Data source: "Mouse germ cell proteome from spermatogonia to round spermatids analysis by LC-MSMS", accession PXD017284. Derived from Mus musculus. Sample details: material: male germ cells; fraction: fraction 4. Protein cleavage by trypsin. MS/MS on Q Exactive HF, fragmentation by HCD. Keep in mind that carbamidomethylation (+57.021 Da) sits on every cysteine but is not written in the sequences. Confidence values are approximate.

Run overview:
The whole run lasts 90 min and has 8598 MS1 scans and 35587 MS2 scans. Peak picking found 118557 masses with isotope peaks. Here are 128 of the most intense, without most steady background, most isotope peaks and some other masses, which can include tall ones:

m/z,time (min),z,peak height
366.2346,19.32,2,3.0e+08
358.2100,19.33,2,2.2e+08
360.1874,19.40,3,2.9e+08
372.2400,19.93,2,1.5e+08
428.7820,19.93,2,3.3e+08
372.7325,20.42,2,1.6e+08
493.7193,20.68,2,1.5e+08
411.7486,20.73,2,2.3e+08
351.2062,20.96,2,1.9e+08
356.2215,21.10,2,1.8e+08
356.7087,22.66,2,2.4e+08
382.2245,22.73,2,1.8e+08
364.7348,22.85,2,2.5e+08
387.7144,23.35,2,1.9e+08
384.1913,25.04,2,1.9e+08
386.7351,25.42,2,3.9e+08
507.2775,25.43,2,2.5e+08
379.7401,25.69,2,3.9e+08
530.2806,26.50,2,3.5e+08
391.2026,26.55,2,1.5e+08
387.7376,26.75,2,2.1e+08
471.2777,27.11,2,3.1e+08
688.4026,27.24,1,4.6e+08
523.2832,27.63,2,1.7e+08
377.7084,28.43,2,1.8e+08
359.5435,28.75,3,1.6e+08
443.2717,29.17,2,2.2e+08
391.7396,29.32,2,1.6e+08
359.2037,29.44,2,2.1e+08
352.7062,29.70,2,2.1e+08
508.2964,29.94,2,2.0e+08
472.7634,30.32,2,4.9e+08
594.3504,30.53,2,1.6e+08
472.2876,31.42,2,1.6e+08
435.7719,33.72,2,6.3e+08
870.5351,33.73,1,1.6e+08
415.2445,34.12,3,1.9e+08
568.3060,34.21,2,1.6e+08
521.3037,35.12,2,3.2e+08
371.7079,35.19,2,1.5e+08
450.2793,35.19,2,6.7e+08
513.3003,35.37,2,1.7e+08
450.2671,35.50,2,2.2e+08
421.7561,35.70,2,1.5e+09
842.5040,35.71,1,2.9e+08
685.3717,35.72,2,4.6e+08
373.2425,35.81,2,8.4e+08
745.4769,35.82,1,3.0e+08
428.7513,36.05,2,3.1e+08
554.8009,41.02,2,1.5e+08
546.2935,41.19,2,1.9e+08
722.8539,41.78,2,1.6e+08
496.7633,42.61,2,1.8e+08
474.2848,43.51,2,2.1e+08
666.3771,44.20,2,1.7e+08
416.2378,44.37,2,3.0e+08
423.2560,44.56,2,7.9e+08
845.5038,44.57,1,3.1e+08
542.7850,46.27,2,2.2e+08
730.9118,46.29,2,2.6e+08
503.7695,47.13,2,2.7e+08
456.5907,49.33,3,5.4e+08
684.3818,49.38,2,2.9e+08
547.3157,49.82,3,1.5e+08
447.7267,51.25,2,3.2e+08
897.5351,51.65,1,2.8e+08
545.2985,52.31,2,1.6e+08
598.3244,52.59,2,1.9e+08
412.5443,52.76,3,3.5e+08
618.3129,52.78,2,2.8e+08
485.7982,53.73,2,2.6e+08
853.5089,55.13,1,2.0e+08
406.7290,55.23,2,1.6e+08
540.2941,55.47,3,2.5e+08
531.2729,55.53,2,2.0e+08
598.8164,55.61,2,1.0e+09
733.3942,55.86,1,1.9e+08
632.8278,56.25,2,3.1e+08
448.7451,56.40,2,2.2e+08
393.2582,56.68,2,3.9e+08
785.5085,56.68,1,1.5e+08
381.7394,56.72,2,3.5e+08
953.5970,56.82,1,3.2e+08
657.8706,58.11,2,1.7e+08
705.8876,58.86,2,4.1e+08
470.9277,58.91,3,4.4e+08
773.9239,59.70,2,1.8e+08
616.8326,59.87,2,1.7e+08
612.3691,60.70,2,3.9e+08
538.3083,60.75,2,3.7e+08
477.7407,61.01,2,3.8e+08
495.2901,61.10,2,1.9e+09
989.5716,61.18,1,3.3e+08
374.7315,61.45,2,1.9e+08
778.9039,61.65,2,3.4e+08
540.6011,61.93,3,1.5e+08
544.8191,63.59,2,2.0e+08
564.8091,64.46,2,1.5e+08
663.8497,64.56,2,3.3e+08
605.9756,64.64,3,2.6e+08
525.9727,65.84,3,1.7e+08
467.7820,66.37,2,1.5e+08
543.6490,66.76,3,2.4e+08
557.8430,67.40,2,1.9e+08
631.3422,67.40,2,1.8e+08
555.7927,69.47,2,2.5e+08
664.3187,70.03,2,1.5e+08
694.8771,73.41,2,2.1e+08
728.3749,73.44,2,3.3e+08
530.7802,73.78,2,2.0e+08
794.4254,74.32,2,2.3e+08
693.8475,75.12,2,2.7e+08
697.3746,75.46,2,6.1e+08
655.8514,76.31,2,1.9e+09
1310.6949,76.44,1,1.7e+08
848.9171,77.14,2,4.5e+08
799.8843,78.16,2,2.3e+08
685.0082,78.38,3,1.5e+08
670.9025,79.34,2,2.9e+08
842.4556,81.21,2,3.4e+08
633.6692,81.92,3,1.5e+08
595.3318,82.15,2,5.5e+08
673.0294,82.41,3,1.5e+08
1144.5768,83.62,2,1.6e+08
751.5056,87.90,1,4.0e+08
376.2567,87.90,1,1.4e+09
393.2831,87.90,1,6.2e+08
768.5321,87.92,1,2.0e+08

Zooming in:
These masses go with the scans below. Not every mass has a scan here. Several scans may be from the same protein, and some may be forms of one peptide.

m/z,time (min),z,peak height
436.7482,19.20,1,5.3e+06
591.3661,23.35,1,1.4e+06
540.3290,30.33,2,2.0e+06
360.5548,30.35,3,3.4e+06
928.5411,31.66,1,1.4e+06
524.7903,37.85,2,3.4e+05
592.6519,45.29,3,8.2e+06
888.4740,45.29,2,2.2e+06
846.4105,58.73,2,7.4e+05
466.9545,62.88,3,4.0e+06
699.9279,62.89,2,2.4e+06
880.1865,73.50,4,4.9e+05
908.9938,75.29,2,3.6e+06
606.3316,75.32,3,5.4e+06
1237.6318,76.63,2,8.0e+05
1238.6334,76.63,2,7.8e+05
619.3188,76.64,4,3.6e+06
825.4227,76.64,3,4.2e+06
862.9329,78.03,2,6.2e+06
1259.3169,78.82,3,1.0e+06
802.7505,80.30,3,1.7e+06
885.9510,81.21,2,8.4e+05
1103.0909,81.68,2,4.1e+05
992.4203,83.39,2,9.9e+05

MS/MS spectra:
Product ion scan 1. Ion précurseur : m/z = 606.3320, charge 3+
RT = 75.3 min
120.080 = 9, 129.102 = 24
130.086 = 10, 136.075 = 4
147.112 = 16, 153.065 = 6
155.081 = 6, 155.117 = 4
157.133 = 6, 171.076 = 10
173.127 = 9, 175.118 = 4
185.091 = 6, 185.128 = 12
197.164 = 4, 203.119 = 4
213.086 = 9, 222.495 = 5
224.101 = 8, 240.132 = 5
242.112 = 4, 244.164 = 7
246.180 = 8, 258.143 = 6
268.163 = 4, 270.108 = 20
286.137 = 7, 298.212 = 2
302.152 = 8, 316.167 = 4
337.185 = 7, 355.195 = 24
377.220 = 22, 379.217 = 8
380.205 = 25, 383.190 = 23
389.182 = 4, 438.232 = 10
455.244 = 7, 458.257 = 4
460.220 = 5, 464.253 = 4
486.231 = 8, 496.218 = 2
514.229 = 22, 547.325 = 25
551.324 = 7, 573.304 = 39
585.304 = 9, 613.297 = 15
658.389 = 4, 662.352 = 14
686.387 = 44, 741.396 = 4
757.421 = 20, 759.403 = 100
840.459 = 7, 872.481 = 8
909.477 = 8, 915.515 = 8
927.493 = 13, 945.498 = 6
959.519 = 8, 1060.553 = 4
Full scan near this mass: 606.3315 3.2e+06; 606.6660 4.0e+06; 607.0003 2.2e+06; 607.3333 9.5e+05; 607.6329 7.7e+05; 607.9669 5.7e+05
Explained peaks: y1-H2O = 129.102, y1-NH3 = 130.086, y1 = 147.112, internal AL-CO = 157.133, internal PD-CO = 185.091, internal AL = 185.128, internal PD = 213.086, b2-H2O = 240.132, y2 = 246.180, b2 = 258.143, internal PDG = 270.108, internal DGI = 286.137, internal ALL = 298.212, internal GIM = 302.152, internal MAL = 316.167, y3 = 377.220, b7^2 = 379.217, y7^2 = 380.205, internal LPDG = 383.190, b3 = 389.182, b4 = 460.220, b9-H2O^2 = 464.253, internal PDGIM = 514.229, y5 = 547.325, b5 = 573.304, internal PDGIMV = 613.297, a6 = 658.389, y6 = 662.352, b6 = 686.387, y7-H2O = 741.396, b7 = 757.421, y7 = 759.403, b8-H2O = 840.459, y8 = 872.481, b9-H2O = 927.493, b9 = 945.498, y9 = 959.519
Candidate peptides: {"KEMALLATSLPDGIMVK": 0.99}
Source protein: (E3-independent) E2 ubiquitin-conjugating enzyme UBE2O (Ube2o, Q6ZPJ3)

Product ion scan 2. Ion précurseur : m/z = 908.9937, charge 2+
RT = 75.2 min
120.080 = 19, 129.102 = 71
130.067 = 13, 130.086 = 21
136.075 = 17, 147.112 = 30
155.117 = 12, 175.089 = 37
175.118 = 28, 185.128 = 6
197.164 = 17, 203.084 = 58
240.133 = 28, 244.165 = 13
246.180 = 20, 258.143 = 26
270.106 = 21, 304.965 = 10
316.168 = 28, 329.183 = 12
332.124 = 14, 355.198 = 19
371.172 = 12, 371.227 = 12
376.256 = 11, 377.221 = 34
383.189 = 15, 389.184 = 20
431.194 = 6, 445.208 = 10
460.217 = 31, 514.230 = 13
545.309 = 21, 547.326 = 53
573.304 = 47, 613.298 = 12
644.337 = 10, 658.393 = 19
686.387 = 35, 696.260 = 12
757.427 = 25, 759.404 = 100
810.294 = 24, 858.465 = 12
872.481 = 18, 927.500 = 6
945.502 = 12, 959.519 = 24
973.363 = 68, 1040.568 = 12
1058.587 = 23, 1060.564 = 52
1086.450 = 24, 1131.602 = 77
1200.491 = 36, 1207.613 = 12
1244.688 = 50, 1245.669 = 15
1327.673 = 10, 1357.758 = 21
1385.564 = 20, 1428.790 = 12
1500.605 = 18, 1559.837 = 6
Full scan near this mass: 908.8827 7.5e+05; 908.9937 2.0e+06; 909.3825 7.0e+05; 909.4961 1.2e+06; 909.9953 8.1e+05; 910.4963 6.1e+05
Same neutral mass as scan 1, at another charge and at about the same time. Shared peaks include that scan's b9, y1, y2, y3, y5, y7, y8 and y9.
Explained peaks: y1-H2O = 129.102, y1-NH3 = 130.086, y1 = 147.112, internal MA-CO = 175.089, internal AL = 185.128, internal MA = 203.084, b2-H2O = 240.133, y2 = 246.180, b2 = 258.143, internal PDG = 270.106, internal MAL = 316.168, internal EMA = 332.124, b3-H2O = 371.172, y3 = 377.221, internal LPDG = 383.189, b3 = 389.184, internal EMAL = 445.208, b4 = 460.217, internal PDGIM = 514.230, a5 = 545.309, y5 = 547.326, b5 = 573.304, internal PDGIMV = 613.298, y6-H2O = 644.337, a6 = 658.393, b6 = 686.387, b7 = 757.427, y7 = 759.404, b8 = 858.465, y8 = 872.481, b9-H2O = 927.500, b9 = 945.502, y9 = 959.519, b10-H2O = 1040.568, b10 = 1058.587, y10 = 1060.564, y11 = 1131.602, y12 = 1244.688, b13 = 1327.673, y13 = 1357.758, y14 = 1428.790, y15 = 1559.837
Candidate peptides: {"KEMALLATSLPDGIMVK": 0.99}
Source protein: (E3-independent) E2 ubiquitin-conjugating enzyme UBE2O (Ube2o, Q6ZPJ3)

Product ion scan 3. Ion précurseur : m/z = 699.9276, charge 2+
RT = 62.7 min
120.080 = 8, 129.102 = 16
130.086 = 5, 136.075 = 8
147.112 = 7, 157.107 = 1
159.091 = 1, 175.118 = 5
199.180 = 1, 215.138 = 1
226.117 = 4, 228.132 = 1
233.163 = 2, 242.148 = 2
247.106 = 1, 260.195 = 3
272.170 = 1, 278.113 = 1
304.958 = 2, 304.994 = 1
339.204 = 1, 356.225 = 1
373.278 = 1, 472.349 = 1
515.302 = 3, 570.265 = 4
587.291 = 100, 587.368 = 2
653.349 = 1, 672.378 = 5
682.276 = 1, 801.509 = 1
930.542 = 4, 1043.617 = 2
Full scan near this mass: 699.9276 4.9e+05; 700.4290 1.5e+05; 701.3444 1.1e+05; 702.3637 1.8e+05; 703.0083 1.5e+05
Explained peaks: y1-H2O = 129.102, y1-NH3 = 130.086, y1 = 147.112, b2 = 228.132, y2 = 260.195, b3-NH3 = 339.204, b3 = 356.225, y3 = 373.278, y4 = 472.349, y7 = 801.509, y8 = 930.542, y9 = 1043.617
Candidate peptides: {"LNKLEDTIVLIK": 0.90}
Source protein: Protein arginine N-methyltransferase 3 (Prmt3, Q922H1)

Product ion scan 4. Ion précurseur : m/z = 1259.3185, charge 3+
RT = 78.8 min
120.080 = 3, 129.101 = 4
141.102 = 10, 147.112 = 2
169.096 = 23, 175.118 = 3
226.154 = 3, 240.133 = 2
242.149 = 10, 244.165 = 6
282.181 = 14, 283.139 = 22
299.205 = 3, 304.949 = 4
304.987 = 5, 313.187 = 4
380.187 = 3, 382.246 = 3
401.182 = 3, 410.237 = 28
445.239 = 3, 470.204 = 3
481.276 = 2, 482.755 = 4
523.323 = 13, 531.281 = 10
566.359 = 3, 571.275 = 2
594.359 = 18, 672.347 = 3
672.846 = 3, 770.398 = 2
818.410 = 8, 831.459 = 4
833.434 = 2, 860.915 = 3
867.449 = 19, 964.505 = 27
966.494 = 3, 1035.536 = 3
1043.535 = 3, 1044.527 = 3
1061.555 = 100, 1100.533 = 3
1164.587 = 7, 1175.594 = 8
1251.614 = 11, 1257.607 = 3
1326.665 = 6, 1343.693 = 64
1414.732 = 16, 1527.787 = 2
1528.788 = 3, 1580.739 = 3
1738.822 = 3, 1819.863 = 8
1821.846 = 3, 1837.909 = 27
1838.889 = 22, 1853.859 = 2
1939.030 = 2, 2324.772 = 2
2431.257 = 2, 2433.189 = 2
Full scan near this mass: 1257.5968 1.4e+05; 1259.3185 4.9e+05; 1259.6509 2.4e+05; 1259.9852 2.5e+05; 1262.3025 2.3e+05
Explained peaks: imm. F = 120.080, y1-H2O = 129.101, internal PA-CO = 141.102, y1 = 147.112, internal PA = 169.096, b2 = 226.154, internal APA = 240.133, internal LQ = 242.149, y2 = 244.165, internal PAL = 282.181, internal PAN = 283.139, b3 = 313.187, internal PTMA = 401.182, internal PALQ = 410.237, y4 = 445.239, y9^2 = 482.755, internal PALQL = 523.323, y10^2 = 531.281, internal PALQLA = 594.359, y13^2 = 672.347, y13^2 isotope = 672.846, y7 = 770.398, b7 = 831.459, b16-H2O^2 = 860.915, y8 = 867.449, y9 = 964.505, b9 = 1035.536, y10-H2O = 1043.535, y10-NH3 = 1044.527, y10 = 1061.555, b10 = 1164.587, y11 = 1175.594, b11 = 1251.614, y13-NH3 = 1326.665, y13 = 1343.693, y14 = 1414.732, y15 = 1527.787, y15 isotope = 1528.788, b14 = 1580.739, b16 = 1738.822, b17-H2O = 1819.863, b17 = 1837.909, b23 = 2431.257
Candidate peptides: {"KPSLLYEGFESPTMASVPALQLAPANPPPPEVSNPK picked at isotope +2": 0.99}
Source protein: Bromodomain-containing protein 2 (Brd2, Q7JJ13)

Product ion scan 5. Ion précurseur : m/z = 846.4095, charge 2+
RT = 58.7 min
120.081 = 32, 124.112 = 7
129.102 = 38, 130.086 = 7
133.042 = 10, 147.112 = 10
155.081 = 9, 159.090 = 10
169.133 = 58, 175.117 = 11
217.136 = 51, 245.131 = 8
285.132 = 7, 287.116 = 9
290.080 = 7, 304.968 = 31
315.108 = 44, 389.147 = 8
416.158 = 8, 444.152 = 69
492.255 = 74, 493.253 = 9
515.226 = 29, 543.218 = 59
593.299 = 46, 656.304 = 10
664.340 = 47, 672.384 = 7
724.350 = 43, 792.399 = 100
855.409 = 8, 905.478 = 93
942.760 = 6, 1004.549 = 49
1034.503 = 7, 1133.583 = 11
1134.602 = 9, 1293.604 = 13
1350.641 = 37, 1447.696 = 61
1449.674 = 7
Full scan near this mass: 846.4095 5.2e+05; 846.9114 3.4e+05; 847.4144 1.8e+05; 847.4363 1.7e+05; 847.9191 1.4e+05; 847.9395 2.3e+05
Explained peaks: imm. C(cam) = 133.042, internal PG = 155.081, y1 = 175.117, a2 = 217.136, b2 = 245.131, internal CE = 290.080, internal PGC = 315.108, internal CEV = 389.147, internal PGCE = 444.152, y4 = 492.255, internal PGCEV = 543.218, y5 = 593.299, internal PGCEVI = 656.304, y6 = 664.340, y13^2 = 724.350, y7 = 792.399, y8 = 905.478, y9 = 1004.549, y10 = 1133.583, y12 = 1350.641, y13 = 1447.696
Candidate peptides: {"LMPGCEVIQATPYGR": 0.99}
Source protein: DENN domain-containing protein 4C (Dennd4c, A6H8H2)

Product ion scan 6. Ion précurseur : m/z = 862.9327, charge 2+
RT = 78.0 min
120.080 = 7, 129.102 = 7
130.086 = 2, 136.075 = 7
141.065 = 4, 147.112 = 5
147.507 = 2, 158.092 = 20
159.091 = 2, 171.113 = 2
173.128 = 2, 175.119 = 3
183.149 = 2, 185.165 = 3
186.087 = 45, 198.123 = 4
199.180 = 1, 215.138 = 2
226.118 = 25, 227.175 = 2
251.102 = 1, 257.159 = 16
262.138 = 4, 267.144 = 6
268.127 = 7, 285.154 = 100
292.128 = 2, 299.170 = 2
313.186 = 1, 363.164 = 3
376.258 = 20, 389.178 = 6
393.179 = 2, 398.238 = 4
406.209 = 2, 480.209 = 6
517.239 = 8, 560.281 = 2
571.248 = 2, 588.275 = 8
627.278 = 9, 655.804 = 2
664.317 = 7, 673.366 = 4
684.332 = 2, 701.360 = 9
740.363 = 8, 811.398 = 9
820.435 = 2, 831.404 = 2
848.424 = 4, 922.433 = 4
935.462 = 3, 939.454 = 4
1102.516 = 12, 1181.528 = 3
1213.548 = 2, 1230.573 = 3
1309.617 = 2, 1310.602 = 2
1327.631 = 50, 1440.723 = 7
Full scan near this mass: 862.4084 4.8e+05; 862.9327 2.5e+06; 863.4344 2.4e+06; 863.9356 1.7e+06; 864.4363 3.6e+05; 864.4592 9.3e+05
Explained peaks: imm. F = 120.080, y1-H2O = 129.102, y1-NH3 = 130.086, imm. Y = 136.075, y1 = 147.112, a2 = 158.092, internal AV = 171.113, b2 = 186.087, internal PQ-CO = 198.123, internal PQ = 226.118, a3 = 257.159, y2 = 262.138, b3-H2O = 267.144, b3-NH3 = 268.127, b3 = 285.154, internal QY = 292.128, internal QAL = 313.186, internal YQA = 363.164, internal PQY = 389.178, y3 = 393.179, b4 = 398.238, y4 = 480.209, internal PQYQ = 517.239, internal PQYQA = 588.275, y5 = 627.278, y11-NH3^2 = 655.804, y11^2 = 664.317, internal PQYQAL = 701.360, y6 = 740.363, y7 = 811.398, y8-NH3 = 922.433, y8 = 939.454, y9 = 1102.516, y10-NH3 = 1213.548, y10 = 1230.573, y11-H2O = 1309.617, y11-NH3 = 1310.602, y11 = 1327.631, y12 = 1440.723
Candidate peptides: {"NAVIPQYQALFSMDK": 0.99}
Source protein: ATP-dependent clpX-like chaperone, mitochondrial (Clpx, Q9JHS4)

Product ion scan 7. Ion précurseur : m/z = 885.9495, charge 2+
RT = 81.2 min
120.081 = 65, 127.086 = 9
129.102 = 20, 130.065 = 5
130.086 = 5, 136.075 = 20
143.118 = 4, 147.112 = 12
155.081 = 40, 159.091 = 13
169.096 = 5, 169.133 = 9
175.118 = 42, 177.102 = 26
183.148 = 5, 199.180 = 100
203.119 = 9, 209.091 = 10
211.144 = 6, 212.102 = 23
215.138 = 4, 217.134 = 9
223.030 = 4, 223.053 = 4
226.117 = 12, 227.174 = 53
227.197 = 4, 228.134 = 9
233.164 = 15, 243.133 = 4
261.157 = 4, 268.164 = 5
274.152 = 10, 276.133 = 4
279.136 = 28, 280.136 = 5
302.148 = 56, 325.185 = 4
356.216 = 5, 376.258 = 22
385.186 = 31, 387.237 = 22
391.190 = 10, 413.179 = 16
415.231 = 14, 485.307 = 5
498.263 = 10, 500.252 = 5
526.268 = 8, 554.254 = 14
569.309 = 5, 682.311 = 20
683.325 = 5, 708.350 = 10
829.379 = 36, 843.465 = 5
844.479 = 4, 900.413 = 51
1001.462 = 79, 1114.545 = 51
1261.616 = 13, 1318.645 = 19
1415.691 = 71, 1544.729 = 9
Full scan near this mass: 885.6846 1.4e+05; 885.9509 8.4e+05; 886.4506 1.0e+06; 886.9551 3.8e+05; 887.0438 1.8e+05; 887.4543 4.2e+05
Explained peaks: imm. F = 120.081, internal PG-CO = 127.086, imm. Y = 136.075, internal PG = 155.081, y1 = 175.118, a2 = 199.180, internal LT = 215.138, b2 = 227.174, internal FL-CO = 233.164, internal IE = 243.133, internal FL = 261.157, internal FQ = 276.133, internal PGF = 302.148, b3 = 356.216, y3 = 391.190, internal PGFL = 415.231, y4 = 554.254, y5 = 682.311, y12^2 = 708.350, y6 = 829.379, y7 = 900.413, y8 = 1001.462, y9 = 1114.545, y10 = 1261.616, y11 = 1318.645, y12 = 1415.691, y13 = 1544.729
Candidate peptides: {"LIEPGFLTAFQYSER": 0.99}
Source protein: Meiotic recombination protein DMC1/LIM15 homolog (Dmc1, Q61880)

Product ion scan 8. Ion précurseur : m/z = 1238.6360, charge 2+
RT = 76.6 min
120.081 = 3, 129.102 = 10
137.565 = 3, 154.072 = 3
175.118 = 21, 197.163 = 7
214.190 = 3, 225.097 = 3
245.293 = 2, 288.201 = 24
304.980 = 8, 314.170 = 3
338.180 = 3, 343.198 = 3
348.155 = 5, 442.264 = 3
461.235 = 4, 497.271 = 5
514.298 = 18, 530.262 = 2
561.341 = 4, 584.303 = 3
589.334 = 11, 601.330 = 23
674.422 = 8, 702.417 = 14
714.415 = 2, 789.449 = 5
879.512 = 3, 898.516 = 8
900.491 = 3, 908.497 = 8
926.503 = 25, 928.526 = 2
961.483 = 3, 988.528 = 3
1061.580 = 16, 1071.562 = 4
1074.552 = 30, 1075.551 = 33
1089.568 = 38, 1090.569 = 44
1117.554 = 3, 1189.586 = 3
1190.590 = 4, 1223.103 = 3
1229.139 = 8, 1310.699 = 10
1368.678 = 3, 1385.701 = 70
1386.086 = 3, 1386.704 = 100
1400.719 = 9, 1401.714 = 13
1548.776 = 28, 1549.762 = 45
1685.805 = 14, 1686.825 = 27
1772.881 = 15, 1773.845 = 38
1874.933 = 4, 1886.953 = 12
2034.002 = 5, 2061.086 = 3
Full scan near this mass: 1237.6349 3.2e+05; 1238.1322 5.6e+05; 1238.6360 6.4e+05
Explained peaks: imm. F = 120.081, y1 = 175.118, a2 = 214.190, internal SH = 225.097, y2 = 288.201, internal IEA = 314.170, internal LSH = 338.180, internal EAF = 348.155, b4 = 442.264, internal IEAF = 461.235, y4-NH3 = 497.271, y4 = 514.298, a5 = 561.341, y5-NH3 = 584.303, b5 = 589.334, y5 = 601.330, a6 = 674.422, b6 = 702.417, y6 = 714.415, b7 = 789.449, a8 = 898.516, y7 = 900.491, b8-H2O = 908.497, b8 = 926.503, a9 = 1061.580, b9-H2O = 1071.562, y9 = 1074.552, y9 isotope = 1075.551, b9 = 1089.568, b9 isotope = 1090.569, y10 = 1189.586, y10 isotope = 1190.590, parent-NH3^2 = 1229.139, y12-NH3 = 1368.678, y12 = 1385.701, y12 isotope = 1386.704, b12 = 1400.719, b12 isotope = 1401.714, y13 = 1548.776, y14 = 1685.805, y15 = 1772.881
Candidate peptides: {"KIEAFLSHYPVDSSWISPELR picked at isotope +2": 0.99}
Source protein: ATP-dependent RNA helicase DHX30 (Dhx30, Q99PU8)

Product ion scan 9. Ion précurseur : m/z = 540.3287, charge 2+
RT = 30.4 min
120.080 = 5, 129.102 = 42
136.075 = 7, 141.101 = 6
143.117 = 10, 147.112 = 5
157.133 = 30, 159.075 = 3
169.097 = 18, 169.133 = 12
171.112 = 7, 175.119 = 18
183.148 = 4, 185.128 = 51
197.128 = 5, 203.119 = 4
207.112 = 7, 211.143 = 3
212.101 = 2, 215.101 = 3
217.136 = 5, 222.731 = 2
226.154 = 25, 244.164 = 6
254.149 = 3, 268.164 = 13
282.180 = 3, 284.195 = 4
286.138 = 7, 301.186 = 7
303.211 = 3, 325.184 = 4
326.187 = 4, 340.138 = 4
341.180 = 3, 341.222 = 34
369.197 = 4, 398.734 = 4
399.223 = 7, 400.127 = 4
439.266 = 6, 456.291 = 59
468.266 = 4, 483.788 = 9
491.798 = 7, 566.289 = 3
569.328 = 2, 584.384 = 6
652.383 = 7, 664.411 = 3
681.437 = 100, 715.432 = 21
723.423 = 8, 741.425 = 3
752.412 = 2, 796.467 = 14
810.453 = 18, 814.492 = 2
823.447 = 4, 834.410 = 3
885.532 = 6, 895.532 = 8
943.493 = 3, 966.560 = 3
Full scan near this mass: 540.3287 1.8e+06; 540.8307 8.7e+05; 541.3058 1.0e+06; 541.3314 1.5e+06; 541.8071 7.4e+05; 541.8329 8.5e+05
Explained peaks: internal PA-CO = 141.101, internal AV-CO = 143.117, a2 = 157.133, internal PA = 169.097, internal AV = 171.112, y1 = 175.119, b2 = 185.128, internal VD = 215.101, internal PK = 226.154, internal PAI = 282.180, b3 = 284.195, internal AVD = 286.138, internal DPK = 341.180, y6^2 = 341.222, y7^2 = 398.734, b4 = 399.223, y4-NH3 = 439.266, y4 = 456.291, y9^2 = 483.788, y5 = 584.384, y6-NH3 = 664.411, y6 = 681.437, y7 = 796.467, y8 = 895.532, y9 = 966.560
Candidate peptides: {"LAVDPKPAIR": 0.99}
Source protein: Nondiscriminating glutamyl-tRNA synthetase EARS2, mitochondrial (Ears2, Q9CXJ1)

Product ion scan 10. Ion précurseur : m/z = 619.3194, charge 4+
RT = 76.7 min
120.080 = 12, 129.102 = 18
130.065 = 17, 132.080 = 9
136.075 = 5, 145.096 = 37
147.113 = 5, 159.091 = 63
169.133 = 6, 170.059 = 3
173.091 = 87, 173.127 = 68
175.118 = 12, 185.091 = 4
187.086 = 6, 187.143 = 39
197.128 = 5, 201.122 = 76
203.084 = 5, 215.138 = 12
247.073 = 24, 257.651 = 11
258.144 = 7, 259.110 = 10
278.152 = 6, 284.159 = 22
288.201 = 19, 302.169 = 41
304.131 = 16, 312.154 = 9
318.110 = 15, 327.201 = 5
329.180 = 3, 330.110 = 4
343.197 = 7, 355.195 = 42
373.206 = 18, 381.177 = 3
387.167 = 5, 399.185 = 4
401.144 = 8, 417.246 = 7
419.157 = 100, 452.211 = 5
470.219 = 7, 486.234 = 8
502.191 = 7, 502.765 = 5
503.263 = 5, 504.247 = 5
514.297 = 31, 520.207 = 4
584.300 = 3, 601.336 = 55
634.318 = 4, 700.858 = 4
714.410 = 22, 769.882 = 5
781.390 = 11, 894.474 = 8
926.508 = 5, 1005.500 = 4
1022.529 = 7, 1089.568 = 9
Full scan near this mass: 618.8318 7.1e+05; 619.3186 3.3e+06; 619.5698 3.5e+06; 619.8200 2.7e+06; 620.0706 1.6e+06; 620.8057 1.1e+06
Explained peaks: imm. F = 120.080, imm. Y = 136.075, imm. W = 159.091, y1 = 175.118, y4^2 = 257.651, y2 = 288.201, internal PVD = 312.154, b6-NH3^2 = 343.197, internal PVDS = 399.185, y3 = 417.246, y4 = 514.297, y5-NH3 = 584.300, y5 = 601.336, b12^2 = 700.858, y6 = 714.410, b8 = 926.508, b9 = 1089.568
Candidate peptides: {"KIEAFLSHYPVDSSWISPELR": 0.90}
Source protein: ATP-dependent RNA helicase DHX30 (Dhx30, Q99PU8)

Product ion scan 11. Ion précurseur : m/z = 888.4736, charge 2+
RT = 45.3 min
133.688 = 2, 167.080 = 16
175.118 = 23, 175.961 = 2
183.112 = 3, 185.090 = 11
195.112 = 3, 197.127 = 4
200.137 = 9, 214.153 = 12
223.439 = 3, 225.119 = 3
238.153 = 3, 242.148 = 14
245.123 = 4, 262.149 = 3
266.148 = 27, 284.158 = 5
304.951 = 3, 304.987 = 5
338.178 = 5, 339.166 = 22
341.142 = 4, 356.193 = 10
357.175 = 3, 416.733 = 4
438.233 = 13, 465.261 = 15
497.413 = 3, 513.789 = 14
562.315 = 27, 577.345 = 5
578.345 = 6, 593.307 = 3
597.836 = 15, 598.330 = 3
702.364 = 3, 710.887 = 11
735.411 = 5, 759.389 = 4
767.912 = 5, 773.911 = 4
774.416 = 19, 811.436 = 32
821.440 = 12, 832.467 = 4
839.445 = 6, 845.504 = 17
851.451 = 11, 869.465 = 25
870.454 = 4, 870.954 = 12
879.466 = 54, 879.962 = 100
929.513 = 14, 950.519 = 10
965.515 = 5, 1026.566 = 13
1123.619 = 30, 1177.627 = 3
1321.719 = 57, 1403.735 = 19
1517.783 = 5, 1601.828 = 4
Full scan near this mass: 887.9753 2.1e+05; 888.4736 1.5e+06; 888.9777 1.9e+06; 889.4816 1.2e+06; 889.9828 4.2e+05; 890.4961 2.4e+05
Explained peaks: y1 = 175.118, a2 = 214.153, b2-NH3 = 225.119, b2 = 242.148, y2-NH3 = 245.123, y2 = 262.149, b3-H2O = 338.178, b3-NH3 = 339.166, internal NPE = 341.142, b3 = 356.193, internal ENI = 357.175, y12^2 = 597.836, y14-NH3^2 = 702.364, y14^2 = 710.887, y15-NH3^2 = 759.389, y15^2 = 767.912, y9 = 811.436, parent-H2O^2 = 879.466, parent-NH3^2 = 879.962, y10-NH3 = 950.519, b8 = 965.515, y12-NH3 = 1177.627, y14-NH3 = 1403.735, y15-NH3 = 1517.783, b16 = 1601.828
Candidate peptides: {"QLNPENIRPGGPAGLSR": 0.90}
Source protein: ATP-dependent RNA helicase DHX30 (Dhx30, Q99PU8)

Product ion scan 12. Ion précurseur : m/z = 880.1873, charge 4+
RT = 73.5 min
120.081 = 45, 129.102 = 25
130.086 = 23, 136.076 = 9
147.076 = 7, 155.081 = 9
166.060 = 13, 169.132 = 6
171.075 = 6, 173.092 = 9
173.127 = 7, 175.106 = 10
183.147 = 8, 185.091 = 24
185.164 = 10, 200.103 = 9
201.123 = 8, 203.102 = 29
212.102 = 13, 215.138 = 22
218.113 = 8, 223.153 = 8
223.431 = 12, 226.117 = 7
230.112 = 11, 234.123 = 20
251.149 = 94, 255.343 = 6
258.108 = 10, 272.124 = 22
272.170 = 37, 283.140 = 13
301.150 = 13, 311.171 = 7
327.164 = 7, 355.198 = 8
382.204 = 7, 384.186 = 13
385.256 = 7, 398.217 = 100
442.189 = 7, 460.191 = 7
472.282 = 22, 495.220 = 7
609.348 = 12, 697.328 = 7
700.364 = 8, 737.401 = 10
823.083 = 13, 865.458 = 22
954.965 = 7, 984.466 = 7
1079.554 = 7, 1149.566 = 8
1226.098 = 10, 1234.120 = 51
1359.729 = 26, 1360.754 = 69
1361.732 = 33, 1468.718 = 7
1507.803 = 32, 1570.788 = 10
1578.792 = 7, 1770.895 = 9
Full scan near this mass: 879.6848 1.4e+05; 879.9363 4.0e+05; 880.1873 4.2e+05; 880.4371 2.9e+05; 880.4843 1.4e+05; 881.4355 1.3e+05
Explained peaks: imm. F = 120.081, a2 = 175.106, b2-H2O = 185.091, b2 = 203.102, b3-H2O = 272.124, y2 = 272.170, internal TAQ-H2O = 283.140, internal TAQ = 301.150, y3 = 385.256, y4 = 472.282, y5 = 609.348, internal PIDSFH = 697.328, y6 = 737.401, y21^3 = 823.083, y7 = 865.458, y21^2 = 1234.120, y13 = 1570.788, y15 = 1770.895
Candidate peptides: {"TTSSTATAQTVPIDSFHSLSFTEQIQQHSLPR picked at isotope +2": 0.90}
Source protein: Ankyrin repeat domain 50 (Ankrd50, F7BE84)

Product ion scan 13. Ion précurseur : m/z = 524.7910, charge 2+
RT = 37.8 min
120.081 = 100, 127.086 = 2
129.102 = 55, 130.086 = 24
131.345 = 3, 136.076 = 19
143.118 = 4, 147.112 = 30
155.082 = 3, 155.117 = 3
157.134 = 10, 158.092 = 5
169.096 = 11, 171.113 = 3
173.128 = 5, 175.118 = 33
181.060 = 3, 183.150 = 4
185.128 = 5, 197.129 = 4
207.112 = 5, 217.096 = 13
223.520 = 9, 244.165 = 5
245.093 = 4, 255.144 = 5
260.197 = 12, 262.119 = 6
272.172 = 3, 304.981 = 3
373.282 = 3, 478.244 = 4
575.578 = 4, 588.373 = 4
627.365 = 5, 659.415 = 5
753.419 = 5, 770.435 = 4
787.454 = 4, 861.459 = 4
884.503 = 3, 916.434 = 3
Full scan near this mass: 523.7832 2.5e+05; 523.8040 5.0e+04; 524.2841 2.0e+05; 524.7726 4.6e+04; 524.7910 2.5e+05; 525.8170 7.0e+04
Explained peaks: imm. F = 120.081, y1-H2O = 129.102, y1-NH3 = 130.086, y1 = 147.112, b2-NH3 = 245.093, y2 = 260.197, b2 = 262.119, y3 = 373.282, y5 = 588.373, y6 = 659.415, y7-NH3 = 770.435, y7 = 787.454
Candidate peptides: {"FNQANTILK": 0.99}
Source protein: Death effector domain-containing protein (Dedd, Q9Z1L3)

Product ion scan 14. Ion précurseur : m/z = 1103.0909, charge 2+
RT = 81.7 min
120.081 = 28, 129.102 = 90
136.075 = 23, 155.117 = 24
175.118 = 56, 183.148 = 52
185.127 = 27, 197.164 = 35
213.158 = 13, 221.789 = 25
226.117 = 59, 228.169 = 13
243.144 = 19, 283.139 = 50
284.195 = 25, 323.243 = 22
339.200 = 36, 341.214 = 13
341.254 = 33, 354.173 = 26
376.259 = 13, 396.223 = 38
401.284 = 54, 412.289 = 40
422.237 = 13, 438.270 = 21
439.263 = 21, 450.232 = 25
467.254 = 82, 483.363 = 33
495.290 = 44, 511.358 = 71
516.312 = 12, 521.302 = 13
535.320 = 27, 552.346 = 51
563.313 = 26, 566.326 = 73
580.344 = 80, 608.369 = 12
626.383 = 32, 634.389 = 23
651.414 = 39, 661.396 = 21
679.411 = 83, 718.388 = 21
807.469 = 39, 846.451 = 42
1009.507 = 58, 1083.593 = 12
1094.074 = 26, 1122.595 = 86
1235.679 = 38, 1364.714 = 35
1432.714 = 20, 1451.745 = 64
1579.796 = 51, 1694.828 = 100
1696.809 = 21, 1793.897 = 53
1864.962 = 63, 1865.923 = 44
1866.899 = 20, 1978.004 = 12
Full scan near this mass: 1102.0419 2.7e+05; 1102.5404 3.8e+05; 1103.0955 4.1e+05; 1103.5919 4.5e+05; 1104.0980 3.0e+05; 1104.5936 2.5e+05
Explained peaks: imm. Y = 136.075, y1 = 175.118, internal IA = 185.127, internal VI = 213.158, b2 = 228.169, internal VIA = 284.195, b3-H2O = 323.243, b3 = 341.254, y3 = 401.284, b4 = 412.289, a5 = 483.363, b5 = 511.358, y4 = 516.312, b6-H2O = 608.369, b6 = 626.383, y6 = 718.388, y7 = 846.451, y8 = 1009.507, b10 = 1083.593, parent-H2O^2 = 1094.074, y9 = 1122.595, y10 = 1235.679, y11 = 1364.714, y12 = 1451.745, y13 = 1579.796, y14 = 1694.828, y15 = 1793.897, y16 = 1864.962, y17 = 1978.004
Candidate peptides: {"KVIAVDQSEILYQAMDIIR": 0.99}
Source protein: Protein arginine N-methyltransferase 3 (Prmt3, Q922H1)

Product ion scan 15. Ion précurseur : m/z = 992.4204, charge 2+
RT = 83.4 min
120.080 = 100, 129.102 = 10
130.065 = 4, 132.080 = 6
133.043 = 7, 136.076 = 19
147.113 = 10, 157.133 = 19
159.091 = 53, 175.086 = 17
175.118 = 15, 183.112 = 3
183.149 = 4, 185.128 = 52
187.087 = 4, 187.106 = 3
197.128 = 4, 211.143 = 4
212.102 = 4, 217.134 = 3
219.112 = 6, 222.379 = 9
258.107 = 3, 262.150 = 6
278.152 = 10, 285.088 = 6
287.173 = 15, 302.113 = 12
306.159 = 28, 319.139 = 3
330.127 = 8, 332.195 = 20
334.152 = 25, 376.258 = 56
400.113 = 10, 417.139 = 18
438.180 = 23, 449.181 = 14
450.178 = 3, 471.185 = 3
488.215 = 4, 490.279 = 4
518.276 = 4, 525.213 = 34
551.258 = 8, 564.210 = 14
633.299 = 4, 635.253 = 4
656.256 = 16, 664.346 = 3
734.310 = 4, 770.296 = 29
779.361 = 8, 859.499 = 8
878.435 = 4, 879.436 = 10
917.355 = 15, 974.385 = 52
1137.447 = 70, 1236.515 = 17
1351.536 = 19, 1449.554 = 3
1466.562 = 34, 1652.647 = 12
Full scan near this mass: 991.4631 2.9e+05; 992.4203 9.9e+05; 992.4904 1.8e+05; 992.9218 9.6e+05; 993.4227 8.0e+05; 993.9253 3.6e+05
Explained peaks: imm. F = 120.080, y1-H2O = 129.102, imm. C(cam) = 133.043, imm. Y = 136.076, y1 = 147.113, a2 = 157.133, imm. W = 159.091, b2 = 185.128, internal AF = 219.112, y2 = 278.152, internal WD = 302.113, internal FW-CO = 306.159, internal GFN = 319.139, internal DDV = 330.127, b3 = 332.195, internal FW = 334.152, internal WDD = 417.139, y3 = 438.180, internal FWD = 449.181, internal GFNM = 450.178, a4 = 490.279, b4 = 518.276, y4 = 525.213, internal FWDD = 564.210, b5 = 633.299, y5 = 656.256, y6 = 770.296, y7 = 917.355, y8 = 974.385, y9 = 1137.447, y10 = 1236.515, y11 = 1351.536, y12-NH3 = 1449.554, y12 = 1466.562, y13 = 1652.647
Candidate peptides: {"IAFWDDVYGFNMSCMK": 0.99}
Source protein: Protein arginine N-methyltransferase 3 (Prmt3, Q922H1)

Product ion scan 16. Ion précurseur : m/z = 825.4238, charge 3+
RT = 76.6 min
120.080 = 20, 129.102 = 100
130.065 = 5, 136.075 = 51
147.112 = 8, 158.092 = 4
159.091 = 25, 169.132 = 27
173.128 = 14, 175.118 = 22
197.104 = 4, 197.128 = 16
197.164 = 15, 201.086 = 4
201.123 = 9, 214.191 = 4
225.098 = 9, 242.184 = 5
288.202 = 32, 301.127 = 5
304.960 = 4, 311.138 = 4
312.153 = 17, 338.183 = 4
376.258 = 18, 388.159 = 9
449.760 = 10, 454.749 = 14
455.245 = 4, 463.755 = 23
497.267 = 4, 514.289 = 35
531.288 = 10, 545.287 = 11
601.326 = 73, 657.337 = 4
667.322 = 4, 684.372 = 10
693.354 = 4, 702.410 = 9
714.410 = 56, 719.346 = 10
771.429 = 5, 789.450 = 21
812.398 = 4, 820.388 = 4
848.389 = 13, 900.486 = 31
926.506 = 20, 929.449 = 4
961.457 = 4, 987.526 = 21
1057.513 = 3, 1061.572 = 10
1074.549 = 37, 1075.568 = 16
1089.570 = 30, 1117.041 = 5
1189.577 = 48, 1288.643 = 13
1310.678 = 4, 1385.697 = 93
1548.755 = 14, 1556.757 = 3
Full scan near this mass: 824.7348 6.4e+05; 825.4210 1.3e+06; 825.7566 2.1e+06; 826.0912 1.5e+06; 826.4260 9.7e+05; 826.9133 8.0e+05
Same neutral mass as scan 10, at another charge and at about the same time. The peaks in common include that scan's b8, b9, y1, y2, y4, y5 and y6.
Explained peaks: imm. F = 120.080, imm. Y = 136.075, y1-NH3 = 158.092, imm. W = 159.091, internal PV-CO = 169.132, internal LS-CO = 173.128, y1 = 175.118, internal SH-CO = 197.104, internal PV = 197.128, internal EA = 201.086, internal LS = 201.123, a2 = 214.191, internal SH = 225.098, b2 = 242.184, y2 = 288.202, internal HY = 301.127, internal PVD = 312.153, internal LSH = 338.183, internal SHY = 388.159, b8-H2O^2 = 454.749, b8-NH3^2 = 455.245, b8^2 = 463.755, y4-NH3 = 497.267, y4 = 514.289, b9^2 = 545.287, y5 = 601.326, y12^2 = 693.354, b6 = 702.410, y6 = 714.410, b7-H2O = 771.429, b7 = 789.450, y7 = 900.486, b8 = 926.506, y8 = 987.526, y9-NH3 = 1057.513, a9 = 1061.572, y9 = 1074.549, b9 = 1089.570, y19^2 = 1117.041, y10 = 1189.577, y11 = 1288.643, y12 = 1385.697, y13 = 1548.755, b14-H2O = 1556.757
Candidate peptides: {"KIEAFLSHYPVDSSWISPELR": 0.99}
Source protein: ATP-dependent RNA helicase DHX30 (Dhx30, Q99PU8)

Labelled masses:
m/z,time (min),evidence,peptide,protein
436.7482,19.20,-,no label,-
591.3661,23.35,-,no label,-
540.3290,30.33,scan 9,LAVDPKPAIR,Ears2
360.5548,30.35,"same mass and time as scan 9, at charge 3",LAVDPKPAIR,Ears2
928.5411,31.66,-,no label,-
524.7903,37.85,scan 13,FNQANTILK,Dedd
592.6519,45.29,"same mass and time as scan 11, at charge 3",QLNPENIRPGGPAGLSR,Dhx30
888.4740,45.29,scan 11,QLNPENIRPGGPAGLSR,Dhx30
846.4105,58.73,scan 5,LMPGCEVIQATPYGR,Dennd4c
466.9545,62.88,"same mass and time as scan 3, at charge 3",LNKLEDTIVLIK,Prmt3
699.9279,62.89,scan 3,LNKLEDTIVLIK,Prmt3
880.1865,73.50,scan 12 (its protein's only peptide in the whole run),TTSSTATAQTVPIDSFHSLSFTEQIQQHSLPR picked at isotope +2,Ankrd50 (rests on one peptide)
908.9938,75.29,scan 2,KEMALLATSLPDGIMVK,Ube2o
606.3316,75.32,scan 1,KEMALLATSLPDGIMVK,Ube2o
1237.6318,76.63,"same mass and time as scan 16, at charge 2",KIEAFLSHYPVDSSWISPELR,Dhx30
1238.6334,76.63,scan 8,KIEAFLSHYPVDSSWISPELR picked at isotope +2,Dhx30
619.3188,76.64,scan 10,KIEAFLSHYPVDSSWISPELR,Dhx30
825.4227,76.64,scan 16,KIEAFLSHYPVDSSWISPELR,Dhx30
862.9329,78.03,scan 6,NAVIPQYQALFSMDK,Clpx
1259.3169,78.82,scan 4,KPSLLYEGFESPTMASVPALQLAPANPPPPEVSNPK picked at isotope +2,Brd2
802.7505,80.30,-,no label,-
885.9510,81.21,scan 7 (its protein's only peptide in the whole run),LIEPGFLTAFQYSER,Dmc1 (rests on one peptide)
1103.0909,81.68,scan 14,KVIAVDQSEILYQAMDIIR,Prmt3
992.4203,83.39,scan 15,IAFWDDVYGFNMSCMK,Prmt3

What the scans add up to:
- Scans 3, 14 and 15: 3 peptides of Protein arginine N-methyltransferase 3 (Prmt3, Q922H1). These scans cover residues 277-307 and 377-392 of its 528 residues.
- Scans 8, 10, 11 and 16: 2 peptides of ATP-dependent RNA helicase DHX30 (Dhx30, Q99PU8). These scans cover residues 190-206 and 380-400 of its 1217 residues.